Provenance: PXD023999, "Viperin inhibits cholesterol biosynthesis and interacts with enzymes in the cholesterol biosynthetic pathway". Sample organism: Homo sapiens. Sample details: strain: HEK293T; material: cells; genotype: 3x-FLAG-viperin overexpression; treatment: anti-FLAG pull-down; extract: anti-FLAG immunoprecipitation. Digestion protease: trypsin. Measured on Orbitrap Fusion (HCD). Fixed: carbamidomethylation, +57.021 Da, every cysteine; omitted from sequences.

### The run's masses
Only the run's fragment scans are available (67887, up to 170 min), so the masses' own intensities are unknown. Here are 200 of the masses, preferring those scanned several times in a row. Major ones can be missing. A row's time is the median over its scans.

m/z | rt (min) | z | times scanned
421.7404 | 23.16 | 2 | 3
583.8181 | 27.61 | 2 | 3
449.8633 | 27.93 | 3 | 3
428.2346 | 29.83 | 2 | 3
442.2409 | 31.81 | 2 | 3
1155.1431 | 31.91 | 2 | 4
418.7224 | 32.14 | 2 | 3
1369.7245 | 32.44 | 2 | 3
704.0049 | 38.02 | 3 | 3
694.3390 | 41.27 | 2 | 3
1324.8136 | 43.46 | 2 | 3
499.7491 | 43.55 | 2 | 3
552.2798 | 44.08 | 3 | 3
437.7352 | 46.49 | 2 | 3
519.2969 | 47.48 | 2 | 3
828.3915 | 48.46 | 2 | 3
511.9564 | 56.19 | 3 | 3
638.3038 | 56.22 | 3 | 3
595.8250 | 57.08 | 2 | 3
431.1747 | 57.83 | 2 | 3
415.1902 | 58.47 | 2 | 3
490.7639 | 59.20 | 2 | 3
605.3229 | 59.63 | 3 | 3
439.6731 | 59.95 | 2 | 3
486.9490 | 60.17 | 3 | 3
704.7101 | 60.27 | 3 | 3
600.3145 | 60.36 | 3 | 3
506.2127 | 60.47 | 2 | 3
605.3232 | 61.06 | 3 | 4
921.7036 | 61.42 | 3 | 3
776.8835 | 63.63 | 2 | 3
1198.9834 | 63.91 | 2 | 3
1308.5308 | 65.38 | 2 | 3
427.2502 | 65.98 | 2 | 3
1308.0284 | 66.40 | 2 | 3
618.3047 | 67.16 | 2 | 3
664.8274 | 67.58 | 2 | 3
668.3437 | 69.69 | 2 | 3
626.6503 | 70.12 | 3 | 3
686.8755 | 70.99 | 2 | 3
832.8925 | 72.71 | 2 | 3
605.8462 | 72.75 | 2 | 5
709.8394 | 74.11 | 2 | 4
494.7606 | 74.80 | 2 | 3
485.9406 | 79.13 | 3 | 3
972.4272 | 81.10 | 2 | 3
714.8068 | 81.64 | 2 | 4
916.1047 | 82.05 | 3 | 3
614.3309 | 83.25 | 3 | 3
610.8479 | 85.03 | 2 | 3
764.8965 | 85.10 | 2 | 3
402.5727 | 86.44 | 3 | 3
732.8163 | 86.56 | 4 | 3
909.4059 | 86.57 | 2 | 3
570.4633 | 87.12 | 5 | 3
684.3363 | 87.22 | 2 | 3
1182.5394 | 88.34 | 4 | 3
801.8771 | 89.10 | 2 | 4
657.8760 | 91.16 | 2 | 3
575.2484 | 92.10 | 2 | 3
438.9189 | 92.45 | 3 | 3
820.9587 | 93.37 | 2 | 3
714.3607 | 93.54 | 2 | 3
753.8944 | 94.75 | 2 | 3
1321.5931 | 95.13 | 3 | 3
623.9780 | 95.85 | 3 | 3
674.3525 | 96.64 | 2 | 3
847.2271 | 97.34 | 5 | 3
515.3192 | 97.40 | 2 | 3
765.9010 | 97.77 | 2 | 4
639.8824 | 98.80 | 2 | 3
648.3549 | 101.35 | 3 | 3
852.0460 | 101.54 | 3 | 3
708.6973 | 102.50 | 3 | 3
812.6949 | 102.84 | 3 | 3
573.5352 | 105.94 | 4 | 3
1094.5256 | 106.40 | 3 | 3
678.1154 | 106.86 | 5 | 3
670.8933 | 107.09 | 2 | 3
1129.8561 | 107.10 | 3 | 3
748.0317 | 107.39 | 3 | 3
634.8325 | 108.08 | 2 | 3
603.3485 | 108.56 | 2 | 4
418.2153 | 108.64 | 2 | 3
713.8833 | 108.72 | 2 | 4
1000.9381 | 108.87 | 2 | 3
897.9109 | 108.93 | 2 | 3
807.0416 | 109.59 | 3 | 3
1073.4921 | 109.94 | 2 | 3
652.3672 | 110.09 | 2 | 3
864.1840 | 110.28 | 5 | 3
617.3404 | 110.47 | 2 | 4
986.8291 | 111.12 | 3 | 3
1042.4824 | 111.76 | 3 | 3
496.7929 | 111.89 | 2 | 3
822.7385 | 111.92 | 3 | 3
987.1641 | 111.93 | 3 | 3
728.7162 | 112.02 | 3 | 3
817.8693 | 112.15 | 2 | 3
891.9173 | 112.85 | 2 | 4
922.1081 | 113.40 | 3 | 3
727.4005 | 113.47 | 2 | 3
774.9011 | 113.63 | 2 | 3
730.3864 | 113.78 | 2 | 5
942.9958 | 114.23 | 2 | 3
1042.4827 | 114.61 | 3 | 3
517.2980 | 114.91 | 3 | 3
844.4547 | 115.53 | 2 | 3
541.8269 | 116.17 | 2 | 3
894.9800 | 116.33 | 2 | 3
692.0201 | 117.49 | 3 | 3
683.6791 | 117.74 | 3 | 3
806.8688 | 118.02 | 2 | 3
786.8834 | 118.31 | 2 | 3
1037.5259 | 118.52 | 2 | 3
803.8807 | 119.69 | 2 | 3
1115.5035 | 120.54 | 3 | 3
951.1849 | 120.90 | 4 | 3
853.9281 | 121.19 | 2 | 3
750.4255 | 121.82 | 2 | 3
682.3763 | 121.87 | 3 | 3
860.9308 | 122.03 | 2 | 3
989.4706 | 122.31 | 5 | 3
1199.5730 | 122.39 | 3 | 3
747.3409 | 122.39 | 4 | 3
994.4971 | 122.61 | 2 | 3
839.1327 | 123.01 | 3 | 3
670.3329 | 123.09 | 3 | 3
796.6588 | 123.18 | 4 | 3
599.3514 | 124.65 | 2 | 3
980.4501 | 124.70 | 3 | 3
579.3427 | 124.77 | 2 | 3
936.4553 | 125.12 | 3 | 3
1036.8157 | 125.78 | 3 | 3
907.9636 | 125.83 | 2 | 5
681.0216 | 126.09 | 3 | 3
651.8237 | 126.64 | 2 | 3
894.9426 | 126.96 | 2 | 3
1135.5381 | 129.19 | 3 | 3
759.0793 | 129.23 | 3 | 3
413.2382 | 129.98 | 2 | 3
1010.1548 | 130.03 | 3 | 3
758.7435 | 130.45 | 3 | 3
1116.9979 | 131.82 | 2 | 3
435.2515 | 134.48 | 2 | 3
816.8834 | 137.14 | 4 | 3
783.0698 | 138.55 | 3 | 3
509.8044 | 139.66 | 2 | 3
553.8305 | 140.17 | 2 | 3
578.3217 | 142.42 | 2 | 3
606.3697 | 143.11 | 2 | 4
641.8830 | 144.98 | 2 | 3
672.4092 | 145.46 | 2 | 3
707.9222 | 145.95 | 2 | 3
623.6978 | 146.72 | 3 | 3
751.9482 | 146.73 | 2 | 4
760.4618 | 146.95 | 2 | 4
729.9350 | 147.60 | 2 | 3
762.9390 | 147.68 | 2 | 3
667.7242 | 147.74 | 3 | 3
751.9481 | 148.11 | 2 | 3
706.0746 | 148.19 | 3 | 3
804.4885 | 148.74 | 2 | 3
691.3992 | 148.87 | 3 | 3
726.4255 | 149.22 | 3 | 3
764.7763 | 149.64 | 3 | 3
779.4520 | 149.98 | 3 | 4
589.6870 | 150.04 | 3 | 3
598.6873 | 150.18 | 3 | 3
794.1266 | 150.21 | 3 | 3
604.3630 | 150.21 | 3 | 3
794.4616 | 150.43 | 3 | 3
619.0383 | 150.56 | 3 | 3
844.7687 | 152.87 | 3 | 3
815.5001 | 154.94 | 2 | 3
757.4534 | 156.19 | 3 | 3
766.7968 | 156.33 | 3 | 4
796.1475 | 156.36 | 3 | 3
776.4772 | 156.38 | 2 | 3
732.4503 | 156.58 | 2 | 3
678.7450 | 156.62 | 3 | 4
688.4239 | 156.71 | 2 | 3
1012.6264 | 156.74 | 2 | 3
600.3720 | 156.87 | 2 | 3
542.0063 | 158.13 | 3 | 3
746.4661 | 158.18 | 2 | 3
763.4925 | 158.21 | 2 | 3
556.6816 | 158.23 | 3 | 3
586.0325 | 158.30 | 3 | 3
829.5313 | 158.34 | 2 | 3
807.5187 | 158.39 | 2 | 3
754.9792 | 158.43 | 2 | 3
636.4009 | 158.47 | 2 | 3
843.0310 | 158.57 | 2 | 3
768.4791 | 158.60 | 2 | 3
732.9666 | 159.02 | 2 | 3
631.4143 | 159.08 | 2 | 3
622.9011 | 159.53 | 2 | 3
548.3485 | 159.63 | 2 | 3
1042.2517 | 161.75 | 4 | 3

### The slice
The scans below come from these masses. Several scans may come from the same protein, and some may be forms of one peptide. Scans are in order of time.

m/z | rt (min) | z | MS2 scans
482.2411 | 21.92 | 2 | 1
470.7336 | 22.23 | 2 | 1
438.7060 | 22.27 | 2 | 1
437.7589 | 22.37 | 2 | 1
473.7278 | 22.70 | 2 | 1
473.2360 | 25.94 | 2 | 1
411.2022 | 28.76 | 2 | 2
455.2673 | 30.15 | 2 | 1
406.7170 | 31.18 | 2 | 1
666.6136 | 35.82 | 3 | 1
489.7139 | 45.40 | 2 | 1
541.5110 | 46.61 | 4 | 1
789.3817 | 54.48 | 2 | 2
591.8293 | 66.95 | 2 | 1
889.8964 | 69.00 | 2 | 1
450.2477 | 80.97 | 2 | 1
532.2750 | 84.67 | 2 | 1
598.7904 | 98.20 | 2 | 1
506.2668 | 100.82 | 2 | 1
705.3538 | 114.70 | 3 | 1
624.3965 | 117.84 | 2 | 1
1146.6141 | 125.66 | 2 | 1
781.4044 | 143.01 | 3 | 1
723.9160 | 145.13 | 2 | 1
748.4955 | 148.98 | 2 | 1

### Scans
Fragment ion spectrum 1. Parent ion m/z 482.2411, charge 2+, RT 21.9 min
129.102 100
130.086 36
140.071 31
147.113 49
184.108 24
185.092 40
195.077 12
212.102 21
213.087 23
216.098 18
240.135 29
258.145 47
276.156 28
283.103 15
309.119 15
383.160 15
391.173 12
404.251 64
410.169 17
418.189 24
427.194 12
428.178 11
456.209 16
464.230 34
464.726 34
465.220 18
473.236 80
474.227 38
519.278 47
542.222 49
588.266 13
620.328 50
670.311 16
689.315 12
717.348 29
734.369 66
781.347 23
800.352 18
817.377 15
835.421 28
Candidate peptides:
1) QTNTDKEK: 99%
From: Thyroid hormone receptor-associated protein 3 (THRAP3, Q9Y2W1)
Identified fragments:
  147.113 y1
  276.156 y2
  404.251 y3
  519.278 y4
  620.328 y5
  734.369 y6
  835.421 y7
  817.377 b7
  129.102 y1-H2O
  130.086 y1-NH3
  258.145 y2-H2O
  717.348 y6-NH3
  212.102 b2-H2O
  213.087 b2-NH3
  427.194 b4-H2O
  428.178 b4-NH3
  542.222 b5-H2O
  670.311 b6-H2O
  800.352 b7-NH3
  473.236 prec-H2O 2+
  216.098 int TN

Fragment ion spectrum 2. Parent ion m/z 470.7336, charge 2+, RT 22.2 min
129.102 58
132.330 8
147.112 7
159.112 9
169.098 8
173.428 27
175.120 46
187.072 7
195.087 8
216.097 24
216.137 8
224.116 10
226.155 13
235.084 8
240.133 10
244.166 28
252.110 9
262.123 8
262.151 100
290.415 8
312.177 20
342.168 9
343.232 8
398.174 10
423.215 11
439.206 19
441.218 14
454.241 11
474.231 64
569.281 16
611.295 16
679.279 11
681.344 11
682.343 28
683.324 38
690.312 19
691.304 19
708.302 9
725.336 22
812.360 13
Candidate peptides:
1) KPHSDGGSR: 65%
2) other: 35%
From: Titin (TTN, Q8WZ42), if the peptide is right
Identified fragments:
  175.120 y1
  262.151 y2
  812.360 y8
  226.155 b2
  398.174 y8-NH3 2+

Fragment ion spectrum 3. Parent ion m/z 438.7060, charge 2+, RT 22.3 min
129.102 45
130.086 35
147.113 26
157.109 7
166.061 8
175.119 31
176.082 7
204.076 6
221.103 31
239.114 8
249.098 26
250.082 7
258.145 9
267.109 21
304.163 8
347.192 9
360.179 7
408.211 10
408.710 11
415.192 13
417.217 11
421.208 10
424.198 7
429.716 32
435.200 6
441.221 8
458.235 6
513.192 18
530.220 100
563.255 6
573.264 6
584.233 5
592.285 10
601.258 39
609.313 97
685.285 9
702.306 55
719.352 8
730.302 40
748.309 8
Candidate peptides:
1) REEDAEK: 98%
From: Splicing factor U2AF 35 kDa subunit (U2AF1, Q01081)
Identified fragments:
  147.113 y1
  347.192 y3
  415.192 b3
  530.220 b4
  601.258 b5
  730.302 b6
  129.102 y1-H2O
  130.086 y1-NH3
  258.145 y2-H2O
  513.192 b4-NH3
  584.233 b5-NH3
  573.264 a5
  702.306 a6

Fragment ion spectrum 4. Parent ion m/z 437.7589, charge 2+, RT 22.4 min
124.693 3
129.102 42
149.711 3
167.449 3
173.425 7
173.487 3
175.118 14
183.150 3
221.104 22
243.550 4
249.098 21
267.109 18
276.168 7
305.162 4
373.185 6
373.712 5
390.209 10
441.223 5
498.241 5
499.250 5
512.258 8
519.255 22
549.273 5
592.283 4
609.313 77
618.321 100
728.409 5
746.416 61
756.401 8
Candidate peptides:
1) KKVENTR: 99%
From: Calcyclin-binding protein (CACYBP, Q9HB71)
Identified fragments:
  175.118 y1
  276.168 y2
  390.209 y3
  519.255 y4
  618.321 y5
  746.416 y6
  373.712 y6 2+
  373.185 y3-NH3
  728.409 y6-H2O

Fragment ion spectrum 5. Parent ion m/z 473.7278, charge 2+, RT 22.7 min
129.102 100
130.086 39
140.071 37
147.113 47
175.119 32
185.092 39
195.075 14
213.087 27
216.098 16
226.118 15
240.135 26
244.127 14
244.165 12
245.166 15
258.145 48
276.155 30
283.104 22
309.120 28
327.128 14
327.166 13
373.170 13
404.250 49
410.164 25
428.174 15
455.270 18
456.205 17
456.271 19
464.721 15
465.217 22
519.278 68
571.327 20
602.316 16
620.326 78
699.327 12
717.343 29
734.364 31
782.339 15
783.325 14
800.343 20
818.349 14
Against scan 1, this peptide measures about 17.03 Da lighter. The peaks in common include that scan's y1, y2, y3, y4, y5 and y6. Moved by the same mass: scan 1's b7 to 800.343.
Candidate peptides:
1) (pyro)-QTNTDKEK: 99%
From: Thyroid hormone receptor-associated protein 3 (THRAP3, Q9Y2W1)
Identified fragments:
  147.113 y1
  276.155 y2
  404.250 y3
  519.278 y4
  620.326 y5
  734.364 y6
  213.087 b2
  327.128 b3
  428.174 b4
  800.343 b7
  129.102 y1-H2O
  130.086 y1-NH3
  258.145 y2-H2O
  602.316 y5-H2O
  717.343 y6-NH3
  195.075 b2-H2O
  309.120 b3-H2O
  410.164 b4-H2O
  782.339 b7-H2O
  783.325 b7-NH3
  185.092 a2
  464.721 prec-H2O 2+
  465.217 prec-NH3 2+
  216.098 int TN
  244.127 int DK
  373.170 int DKE

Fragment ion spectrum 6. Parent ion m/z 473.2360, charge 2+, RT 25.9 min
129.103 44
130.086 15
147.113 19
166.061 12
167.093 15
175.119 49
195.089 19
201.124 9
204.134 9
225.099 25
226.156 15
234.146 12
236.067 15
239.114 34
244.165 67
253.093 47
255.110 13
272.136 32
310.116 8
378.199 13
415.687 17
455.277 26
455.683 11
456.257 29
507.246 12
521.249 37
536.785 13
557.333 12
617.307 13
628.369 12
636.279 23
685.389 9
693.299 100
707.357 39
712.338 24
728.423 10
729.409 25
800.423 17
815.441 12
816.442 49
Candidate peptides:
1) THSIESSGK: 90%
From: Dual specificity mitogen-activated protein kinase kinase 4 (MAP2K4, P45985)
Identified fragments:
  147.113 y1
  204.134 y2
  378.199 y4
  507.246 y5
  707.357 y7
  239.114 b2
  129.103 y1-H2O
  130.086 y1-NH3

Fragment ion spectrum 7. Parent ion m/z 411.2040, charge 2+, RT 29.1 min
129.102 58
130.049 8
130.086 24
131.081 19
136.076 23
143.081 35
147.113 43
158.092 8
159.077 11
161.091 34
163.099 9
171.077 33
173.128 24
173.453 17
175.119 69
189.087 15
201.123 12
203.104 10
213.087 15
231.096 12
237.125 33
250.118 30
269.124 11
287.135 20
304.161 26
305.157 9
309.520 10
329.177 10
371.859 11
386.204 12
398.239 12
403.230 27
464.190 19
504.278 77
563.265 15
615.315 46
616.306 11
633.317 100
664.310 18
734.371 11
Candidate peptides:
1) STETVER: 99%
From: Protein deacetylase HDAC6 (HDAC6, Q9UBN7)
Identified fragments:
  175.119 y1
  304.161 y2
  403.230 y3
  504.278 y4
  633.317 y5
  734.371 y6
  189.087 b2
  158.092 y1-NH3
  287.135 y2-NH3
  386.204 y3-NH3
  615.315 y5-H2O
  171.077 b2-H2O
  161.091 a2
  173.128 int TV-CO
  201.123 int TV
  203.104 int TE-CO
  213.087 int TE-H2O
  231.096 int TE

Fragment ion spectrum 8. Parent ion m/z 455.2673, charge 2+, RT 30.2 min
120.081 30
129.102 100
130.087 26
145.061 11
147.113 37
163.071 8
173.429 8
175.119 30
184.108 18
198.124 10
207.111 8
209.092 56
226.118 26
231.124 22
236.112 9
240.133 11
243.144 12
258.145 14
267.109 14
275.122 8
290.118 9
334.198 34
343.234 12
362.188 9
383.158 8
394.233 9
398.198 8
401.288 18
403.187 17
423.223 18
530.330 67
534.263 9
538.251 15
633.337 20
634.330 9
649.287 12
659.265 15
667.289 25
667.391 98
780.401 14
Candidate peptides:
1) NKHEIIR: 95%
From: Protein diaphanous homolog 1 (DIAPH1, O60610)
Identified fragments:
  175.119 y1
  401.288 y3
  530.330 y4
  667.391 y5
  334.198 y5 2+
  243.144 b2
  226.118 b2-NH3

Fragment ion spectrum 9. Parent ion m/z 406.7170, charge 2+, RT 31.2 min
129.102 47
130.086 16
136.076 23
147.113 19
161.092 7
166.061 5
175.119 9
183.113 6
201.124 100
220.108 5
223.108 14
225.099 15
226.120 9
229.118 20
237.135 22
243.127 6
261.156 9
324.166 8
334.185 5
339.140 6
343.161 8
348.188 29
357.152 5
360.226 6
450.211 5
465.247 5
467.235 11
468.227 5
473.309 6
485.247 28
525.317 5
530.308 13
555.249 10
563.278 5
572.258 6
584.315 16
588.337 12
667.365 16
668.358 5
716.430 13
Candidate peptides:
1) DLVHSNK: 99%
From: Thyroid hormone receptor-associated protein 3 (THRAP3, Q9Y2W1)
Identified fragments:
  147.113 y1
  261.156 y2
  348.188 y3
  485.247 y4
  243.127 y4 2+
  584.315 y5
  229.118 b2
  465.247 b4
  129.102 y1-H2O
  130.086 y1-NH3
  467.235 y4-H2O
  201.124 a2
  225.099 int HS
  237.135 int VH
  324.166 int VHS
  339.140 int HSN

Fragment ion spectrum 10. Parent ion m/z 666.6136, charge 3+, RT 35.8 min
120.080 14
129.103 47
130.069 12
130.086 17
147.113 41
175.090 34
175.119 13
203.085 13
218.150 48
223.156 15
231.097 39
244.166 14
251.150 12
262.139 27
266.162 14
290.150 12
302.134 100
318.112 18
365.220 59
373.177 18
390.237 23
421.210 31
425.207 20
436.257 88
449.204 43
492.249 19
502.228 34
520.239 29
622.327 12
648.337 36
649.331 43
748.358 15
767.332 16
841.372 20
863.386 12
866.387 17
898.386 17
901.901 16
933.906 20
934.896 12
Candidate peptides:
1) MADFHKEEM(ox)DDQDKDK: 99%
From: Thyroid hormone receptor-associated protein 3 (THRAP3, Q9Y2W1)
Identified fragments:
  147.113 y1
  262.139 y2
  390.237 y3
  748.358 y6
  863.386 y7
  767.332 y12 2+
  898.386 y14 2+
  933.906 y15 2+
  203.085 b2
  318.112 b3
  129.103 y1-H2O
  130.086 y1-NH3
  866.387 y14-CH4SO 2+
  901.901 y15-CH4SO 2+
  841.372 b7-H2O
  175.090 a2
  120.080 immonium F

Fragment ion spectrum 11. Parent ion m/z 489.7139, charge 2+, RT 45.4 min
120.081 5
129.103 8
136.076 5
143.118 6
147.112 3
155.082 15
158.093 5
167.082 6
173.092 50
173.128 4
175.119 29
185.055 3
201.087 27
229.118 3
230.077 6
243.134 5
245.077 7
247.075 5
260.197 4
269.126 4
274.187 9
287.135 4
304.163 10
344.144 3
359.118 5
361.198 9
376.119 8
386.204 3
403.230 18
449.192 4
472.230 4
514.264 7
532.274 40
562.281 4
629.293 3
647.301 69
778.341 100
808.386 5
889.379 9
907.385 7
Candidate peptides:
1) AEMDEVER: 99%
From: Protein diaphanous homolog 1 (DIAPH1, O60610)
Identified fragments:
  175.119 y1
  304.163 y2
  403.230 y3
  532.274 y4
  647.301 y5
  778.341 y6
  907.385 y7
  201.087 b2
  158.093 y1-NH3
  287.135 y2-NH3
  386.204 y3-NH3
  514.264 y4-H2O
  629.293 y5-H2O
  889.379 y7-H2O
  173.092 a2
  229.118 int EV
  245.077 int DE
  247.075 int MD
  344.144 int DEV
  376.119 int EMD

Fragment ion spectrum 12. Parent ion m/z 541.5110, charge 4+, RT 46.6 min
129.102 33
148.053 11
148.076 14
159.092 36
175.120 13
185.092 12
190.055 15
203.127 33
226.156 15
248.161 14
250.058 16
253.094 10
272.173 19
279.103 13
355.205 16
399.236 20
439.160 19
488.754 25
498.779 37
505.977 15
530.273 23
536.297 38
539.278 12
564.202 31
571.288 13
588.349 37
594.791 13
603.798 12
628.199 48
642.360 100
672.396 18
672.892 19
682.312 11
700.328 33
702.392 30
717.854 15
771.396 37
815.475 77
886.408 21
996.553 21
Candidate peptides:
1) RIEHPTAGNTEAWEDTHAK: 99%
From: Neurofibromin (NF1, P21359)
Identified fragments:
  571.288 y5
  700.328 y6
  886.408 y7
  399.236 b3
  536.297 b4
  488.754 b9 2+
  539.278 b10 2+
  603.798 b11 2+
  129.102 y1-H2O
  682.312 y6-H2O
  530.273 b10-H2O 2+
  594.791 b11-H2O 2+
  159.092 immonium W

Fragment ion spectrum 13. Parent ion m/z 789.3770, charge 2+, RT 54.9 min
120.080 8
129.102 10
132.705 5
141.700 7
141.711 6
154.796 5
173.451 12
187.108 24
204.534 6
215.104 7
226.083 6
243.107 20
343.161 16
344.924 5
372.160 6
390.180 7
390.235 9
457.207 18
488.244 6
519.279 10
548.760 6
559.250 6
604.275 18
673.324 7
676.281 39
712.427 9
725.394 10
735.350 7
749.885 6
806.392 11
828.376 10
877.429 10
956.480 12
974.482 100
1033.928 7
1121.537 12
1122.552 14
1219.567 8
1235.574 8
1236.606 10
Candidate peptides:
1) DVQNFPAATDEKDK: 99%
From: Protein diaphanous homolog 1 (DIAPH1, O60610)
Identified fragments:
  390.235 y3
  519.279 y4
  735.350 y6
  806.392 y7
  877.429 y8
  974.482 y9
  1121.537 y10
  215.104 b2
  343.161 b3
  457.207 b4
  604.275 b5
  129.102 y1-H2O
  956.480 y9-H2O
  673.324 y12-H2O 2+
  187.108 a2
  243.107 int QN
  390.180 int QNF
  120.080 immonium F

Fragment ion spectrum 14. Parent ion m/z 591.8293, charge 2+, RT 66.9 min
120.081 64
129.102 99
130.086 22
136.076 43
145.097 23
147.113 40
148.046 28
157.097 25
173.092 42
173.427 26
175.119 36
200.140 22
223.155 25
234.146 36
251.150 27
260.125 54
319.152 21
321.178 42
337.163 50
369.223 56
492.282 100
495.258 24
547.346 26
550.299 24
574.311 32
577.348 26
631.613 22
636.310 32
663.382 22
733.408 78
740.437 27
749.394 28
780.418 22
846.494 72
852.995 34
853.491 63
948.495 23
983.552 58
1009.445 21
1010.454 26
Candidate peptides:
1) AQHLADILSSK: 99%
From: Probable ATP-dependent RNA helicase DDX20 (DDX20, Q9UHI6)
Identified fragments:
  147.113 y1
  234.146 y2
  321.178 y3
  547.346 y5
  733.408 y7
  846.494 y8
  983.552 y9
  492.282 y9 2+
  337.163 b3
  636.310 b6
  749.394 b7
  129.102 y1-H2O
  130.086 y1-NH3
  319.152 b3-H2O

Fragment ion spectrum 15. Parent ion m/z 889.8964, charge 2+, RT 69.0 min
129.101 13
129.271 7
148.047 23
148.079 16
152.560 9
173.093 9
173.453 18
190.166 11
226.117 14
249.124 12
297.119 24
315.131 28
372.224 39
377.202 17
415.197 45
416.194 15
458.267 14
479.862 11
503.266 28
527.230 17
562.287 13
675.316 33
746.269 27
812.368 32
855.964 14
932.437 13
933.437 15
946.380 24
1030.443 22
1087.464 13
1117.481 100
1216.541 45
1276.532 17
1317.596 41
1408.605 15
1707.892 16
Candidate peptides:
1) EANFTVSSMHGDMPQK: 99%
From: Eukaryotic initiation factor 4A-III (EIF4A3, P38919)
Identified fragments:
  372.224 y3
  503.266 y4
  675.316 y6
  812.368 y7
  1030.443 y9
  1117.481 y10
  1216.541 y11
  1317.596 y12
  315.131 b3
  1276.532 b12
  129.101 y1-H2O
  297.119 b3-H2O
  1087.464 b10-NH3
  173.093 a2
  226.117 int PQ
  249.124 int FT

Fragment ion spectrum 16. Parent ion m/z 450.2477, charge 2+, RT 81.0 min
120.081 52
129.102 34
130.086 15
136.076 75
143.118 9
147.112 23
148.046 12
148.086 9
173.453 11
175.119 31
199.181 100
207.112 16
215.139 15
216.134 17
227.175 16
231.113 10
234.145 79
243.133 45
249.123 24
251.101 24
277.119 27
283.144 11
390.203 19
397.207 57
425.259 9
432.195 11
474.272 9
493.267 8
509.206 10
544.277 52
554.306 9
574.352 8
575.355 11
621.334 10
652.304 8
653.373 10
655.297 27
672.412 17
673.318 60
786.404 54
Candidate peptides:
1) ILEFYSK: 99%
From: Protein O-GlcNAcase (OGA, O60502)
Identified fragments:
  147.112 y1
  234.145 y2
  397.207 y3
  544.277 y4
  673.318 y5
  786.404 y6
  227.175 b2
  129.102 y1-H2O
  130.086 y1-NH3
  216.134 y2-H2O
  199.181 a2
  215.139 int LE-CO
  243.133 int LE
  249.123 int EF-CO
  251.101 int YS
  277.119 int EF
  390.203 int LEF
  120.081 immonium F
  136.076 immonium Y

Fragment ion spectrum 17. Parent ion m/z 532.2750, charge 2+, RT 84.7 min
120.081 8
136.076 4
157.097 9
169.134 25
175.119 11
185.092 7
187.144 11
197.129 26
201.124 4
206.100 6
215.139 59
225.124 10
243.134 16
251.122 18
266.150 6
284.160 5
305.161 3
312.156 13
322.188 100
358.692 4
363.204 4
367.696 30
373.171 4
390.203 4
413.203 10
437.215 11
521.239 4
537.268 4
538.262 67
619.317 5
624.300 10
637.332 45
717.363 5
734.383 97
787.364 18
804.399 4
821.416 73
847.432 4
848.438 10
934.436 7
Candidate peptides:
1) ELSPVTDFR: 99%
From: Splicing factor U2AF 35 kDa subunit (U2AF1, Q01081) (or a close relative)
Identified fragments:
  175.119 y1
  322.188 y2
  437.215 y3
  538.262 y4
  637.332 y5
  734.383 y6
  367.696 y6 2+
  821.416 y7
  243.134 b2
  305.161 y2-NH3
  521.239 y4-NH3
  619.317 y5-H2O
  717.363 y6-NH3
  358.692 y6-H2O 2+
  225.124 b2-H2O
  312.156 b3-H2O
  215.139 a2
  157.097 int SP-CO
  169.134 int PV-CO
  185.092 int SP
  197.129 int PV
  201.124 int LS
  266.150 int SPV-H2O
  284.160 int SPV
  413.203 int PVTD
  120.081 immonium F

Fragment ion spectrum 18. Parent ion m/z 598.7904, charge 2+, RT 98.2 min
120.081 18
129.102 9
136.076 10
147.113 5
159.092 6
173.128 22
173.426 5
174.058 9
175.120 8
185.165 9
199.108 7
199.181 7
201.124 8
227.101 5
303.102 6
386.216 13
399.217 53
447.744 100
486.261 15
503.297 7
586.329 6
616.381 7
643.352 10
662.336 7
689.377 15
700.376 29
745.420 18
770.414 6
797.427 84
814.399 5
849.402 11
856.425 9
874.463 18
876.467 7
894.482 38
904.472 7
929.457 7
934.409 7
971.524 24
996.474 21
Candidate peptides:
1) (ac)-MEPPGGSLGPGR: 99%
From: Protein diaphanous homolog 1 (DIAPH1, O60610)
Identified fragments:
  175.120 y1
  386.216 y4
  586.329 y6
  643.352 y7
  700.376 y8
  797.427 y9
  399.217 y9 2+
  894.482 y10
  447.744 y10 2+
  174.058 b1
  303.102 b2
  876.467 y10-H2O
  173.128 int SL-CO
  199.108 int EP-CO
  201.124 int SL
  227.101 int EP
Probably co-isolated: ILPEEITNLR, 2+, precursor 599.35. Ions: y4 503.297, y5 616.381, y6 745.420, y7 874.463

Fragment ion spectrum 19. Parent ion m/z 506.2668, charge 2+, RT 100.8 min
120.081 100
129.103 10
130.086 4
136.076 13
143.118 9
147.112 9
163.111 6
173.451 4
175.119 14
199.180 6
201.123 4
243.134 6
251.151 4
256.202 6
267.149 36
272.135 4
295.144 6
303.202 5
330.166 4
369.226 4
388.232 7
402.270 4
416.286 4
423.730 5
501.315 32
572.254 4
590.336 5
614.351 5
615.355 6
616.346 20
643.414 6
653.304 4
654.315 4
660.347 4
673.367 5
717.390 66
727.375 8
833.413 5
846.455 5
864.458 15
Candidate peptides:
1) FFTDLVNR: 99%
From: Zinc finger C3H1 domain-containing protein (ZFC3H1, O60293)
Identified fragments:
  175.119 y1
  388.232 y3
  501.315 y4
  616.346 y5
  717.390 y6
  864.458 y7
  295.144 b2
  272.135 y2-NH3
  846.455 y7-H2O
  423.730 y7-H2O 2+
  267.149 a2
  330.166 int TDL
  120.081 immonium F

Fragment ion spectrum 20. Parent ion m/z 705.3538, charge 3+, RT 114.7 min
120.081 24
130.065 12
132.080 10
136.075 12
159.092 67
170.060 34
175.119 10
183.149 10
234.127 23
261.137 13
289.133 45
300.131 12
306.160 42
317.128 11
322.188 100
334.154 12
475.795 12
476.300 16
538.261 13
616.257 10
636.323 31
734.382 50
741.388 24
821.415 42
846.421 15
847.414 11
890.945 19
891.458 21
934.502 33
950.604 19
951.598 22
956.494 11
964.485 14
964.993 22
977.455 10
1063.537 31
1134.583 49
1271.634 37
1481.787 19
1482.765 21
Relative to scan 17, the neutral mass is about 1050.50 Da heavier. Shared peaks include scan 17's y1, y2, y4, y6 and y7.
Candidate peptides:
1) WFNGQPIHAELSPVTDFR: 99%
From: Splicing factor U2AF 35 kDa subunit (U2AF1, Q01081)
Identified fragments:
  175.119 y1
  322.188 y2
  538.261 y4
  734.382 y6
  821.415 y7
  934.502 y8
  1063.537 y9
  1134.583 y10
  1271.634 y11
  636.323 y11 2+
  1481.787 y13
  741.388 y13 2+
  890.945 y16 2+
  964.485 y17 2+
  334.154 b2
  616.257 b5-NH3
  306.160 a2
  300.131 int NGQ
  120.081 immonium F
  159.092 immonium W
  964.993 y17 2+ isotope

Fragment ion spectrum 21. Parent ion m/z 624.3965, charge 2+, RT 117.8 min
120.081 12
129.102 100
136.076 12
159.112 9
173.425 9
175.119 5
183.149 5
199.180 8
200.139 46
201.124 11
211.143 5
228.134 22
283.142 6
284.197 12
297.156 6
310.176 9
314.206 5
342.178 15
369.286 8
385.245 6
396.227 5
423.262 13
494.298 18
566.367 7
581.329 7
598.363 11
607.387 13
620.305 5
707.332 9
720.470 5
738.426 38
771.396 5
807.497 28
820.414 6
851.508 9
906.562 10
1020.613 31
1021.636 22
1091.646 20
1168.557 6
Candidate peptides:
1) KPVPEKKVPPK as its M+1 isotope: 20%
2) LLPLPPLENLK as its M+1 isotope: 5%
3) other: 75%
From: Titin (TTN, Q8WZ42), if the peptide is right
Identified fragments for the first candidate:
  1021.636 y9
  807.497 b7
  906.562 b8
  129.102 y1-H2O
  423.262 y4-NH3

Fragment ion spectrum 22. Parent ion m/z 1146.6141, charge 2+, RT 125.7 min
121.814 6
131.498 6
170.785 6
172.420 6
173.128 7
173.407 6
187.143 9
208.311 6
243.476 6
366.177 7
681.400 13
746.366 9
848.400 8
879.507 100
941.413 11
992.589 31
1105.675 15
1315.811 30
Candidate peptides:
1) ASLDSAGGSGSSPILLPTPVVGGPR: 60%
2) other: 40%
From: Rhotekin (RTKN, Q9BST9), if the peptide is right
Identified fragments:
  681.400 y7
  879.507 y9
  992.589 y10
  1105.675 y11
  1315.811 y13

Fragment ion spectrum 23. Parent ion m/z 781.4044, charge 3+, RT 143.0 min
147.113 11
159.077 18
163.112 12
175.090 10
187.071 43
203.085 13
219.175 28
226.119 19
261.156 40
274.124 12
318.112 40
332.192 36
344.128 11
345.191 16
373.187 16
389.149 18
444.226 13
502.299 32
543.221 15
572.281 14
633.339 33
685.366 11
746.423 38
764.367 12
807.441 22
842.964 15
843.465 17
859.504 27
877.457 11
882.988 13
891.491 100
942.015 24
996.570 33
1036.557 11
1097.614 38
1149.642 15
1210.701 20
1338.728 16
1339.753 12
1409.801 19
Candidate peptides:
1) GEMAATPAGFAQLTHLLMGLAGGK: 99%
From: Protein deacetylase HDAC6 (HDAC6, Q9UBN7)
Identified fragments:
  147.113 y1
  261.156 y3
  332.192 y4
  502.299 y6
  633.339 y7
  746.423 y8
  859.504 y9
  996.570 y10
  1097.614 y11
  1210.701 y12
  1409.801 y14
  807.441 y16 2+
  842.964 y17 2+
  891.491 y18 2+
  942.015 y19 2+
  187.071 b2
  318.112 b3
  389.149 b4
  543.221 b6-H2O
  159.077 a2
  175.090 int MA-CO
  203.085 int MA
  226.119 int PAG
  274.124 int MAA
  373.187 int PAGF
  444.226 int PAGFA
  572.281 int PAGFAQ
  843.465 y17 2+ isotope

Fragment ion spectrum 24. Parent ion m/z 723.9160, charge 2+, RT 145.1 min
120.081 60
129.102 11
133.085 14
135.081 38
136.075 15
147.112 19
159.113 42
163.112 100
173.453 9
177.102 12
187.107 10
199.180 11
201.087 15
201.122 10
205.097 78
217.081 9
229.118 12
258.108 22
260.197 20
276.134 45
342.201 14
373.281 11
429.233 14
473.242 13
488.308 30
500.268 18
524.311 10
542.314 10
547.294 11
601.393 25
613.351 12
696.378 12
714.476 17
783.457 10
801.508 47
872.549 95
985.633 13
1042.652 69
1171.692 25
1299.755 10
Candidate peptides:
1) FGAEGLASLLDILK: 99%
From: Protein diaphanous homolog 1 (DIAPH1, O60610)
Identified fragments:
  147.112 y1
  260.197 y2
  373.281 y3
  488.308 y4
  601.393 y5
  714.476 y6
  801.508 y7
  872.549 y8
  985.633 y9
  1042.652 y10
  1171.692 y11
  1299.755 y13
  205.097 b2
  276.134 b3
  129.102 y1-H2O
  613.351 y12-NH3 2+
  177.102 a2
  201.087 int AE
  201.122 int SL
  229.118 int LD
  258.108 int GAE
  342.201 int LLD
  429.233 int SLLD
  120.081 immonium F

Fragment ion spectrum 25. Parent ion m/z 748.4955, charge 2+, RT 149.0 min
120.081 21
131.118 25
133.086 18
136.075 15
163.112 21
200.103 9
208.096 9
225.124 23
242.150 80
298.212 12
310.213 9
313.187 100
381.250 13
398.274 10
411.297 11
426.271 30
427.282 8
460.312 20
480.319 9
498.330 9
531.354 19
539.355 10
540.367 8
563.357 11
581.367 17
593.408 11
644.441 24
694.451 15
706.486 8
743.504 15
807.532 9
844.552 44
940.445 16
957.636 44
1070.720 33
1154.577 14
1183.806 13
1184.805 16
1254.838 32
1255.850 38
Candidate peptides:
1) IQALLLTVLATLVK: 99%
From: Neurofibromin (NF1, P21359)
Identified fragments:
  460.312 y4
  531.354 y5
  644.441 y6
  743.504 y7
  844.552 y8
  957.636 y9
  1070.720 y10
  1183.806 y11
  1254.838 y12
  242.150 b2
  313.187 b3
  426.271 b4
  539.355 b5
  225.124 b2-NH3
  398.274 a4
  200.103 int QA
  298.212 int ALL
  411.297 int ALLL
  1184.805 y11 isotope
  1255.850 y12 isotope

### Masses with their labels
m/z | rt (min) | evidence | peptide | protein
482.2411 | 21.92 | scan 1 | QTNTDKEK | THRAP3
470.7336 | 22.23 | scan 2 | KPHSDGGSR (uncertain) | TTN, if the peptide is right
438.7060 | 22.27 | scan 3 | REEDAEK | U2AF1
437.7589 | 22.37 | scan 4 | KKVENTR | CACYBP
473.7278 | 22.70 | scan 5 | (pyro)-QTNTDKEK | THRAP3
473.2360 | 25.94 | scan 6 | THSIESSGK | MAP2K4
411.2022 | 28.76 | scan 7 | STETVER | HDAC6
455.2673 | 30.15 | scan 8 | NKHEIIR | DIAPH1
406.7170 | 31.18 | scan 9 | DLVHSNK | THRAP3
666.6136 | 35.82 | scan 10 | MADFHKEEM(ox)DDQDKDK | THRAP3
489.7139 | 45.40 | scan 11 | AEMDEVER | DIAPH1
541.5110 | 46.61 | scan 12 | RIEHPTAGNTEAWEDTHAK | NF1
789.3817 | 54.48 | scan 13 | DVQNFPAATDEKDK | DIAPH1
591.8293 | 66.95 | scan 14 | AQHLADILSSK | DDX20
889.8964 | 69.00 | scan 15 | EANFTVSSMHGDMPQK | EIF4A3
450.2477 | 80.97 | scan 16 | ILEFYSK | OGA
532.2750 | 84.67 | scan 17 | ELSPVTDFR | U2AF1 (or a close relative)
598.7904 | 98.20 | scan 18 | (ac)-MEPPGGSLGPGR | DIAPH1
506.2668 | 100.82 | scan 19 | FFTDLVNR | ZFC3H1
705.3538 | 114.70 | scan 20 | WFNGQPIHAELSPVTDFR | U2AF1
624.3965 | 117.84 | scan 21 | KPVPEKKVPPK as its M+1 isotope (only a guess) | TTN, if the peptide is right
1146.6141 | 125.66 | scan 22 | ASLDSAGGSGSSPILLPTPVVGGPR (uncertain) | RTKN, if the peptide is right
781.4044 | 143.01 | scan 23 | GEMAATPAGFAQLTHLLMGLAGGK | HDAC6
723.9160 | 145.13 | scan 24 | FGAEGLASLLDILK | DIAPH1
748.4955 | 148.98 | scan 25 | IQALLLTVLATLVK | NF1

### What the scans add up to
- Scans 1, 5, 9 and 10: 3 peptides of Thyroid hormone receptor-associated protein 3 (THRAP3, Q9Y2W1). These scans cover residues 364-371, 422-437 and 596-602 of its 955 residues.
- Scans 3, 17 and 20: 3 peptides of Splicing factor U2AF 35 kDa subunit (U2AF1, Q01081). These scans cover residues 119-125 and 134-151 of its 240 residues. 1 of the peptides could also come from a close relative.
- Scans 7 and 23: 2 peptides of Protein deacetylase HDAC6 (HDAC6, Q9UBN7). These scans cover residues 354-377 and 441-447 of its 1215 residues.
- Scans 8, 11, 13, 18 and 24: 5 peptides of Protein diaphanous homolog 1 (DIAPH1, O60610). These scans cover residues 1-12, 183-196, 213-219, 287-294 and 1072-1085 of its 1272 residues.
- Scans 12 and 25: 2 peptides of Neurofibromin (NF1, P21359). These scans cover residues 765-783 and 2615-2628 of its 2839 residues.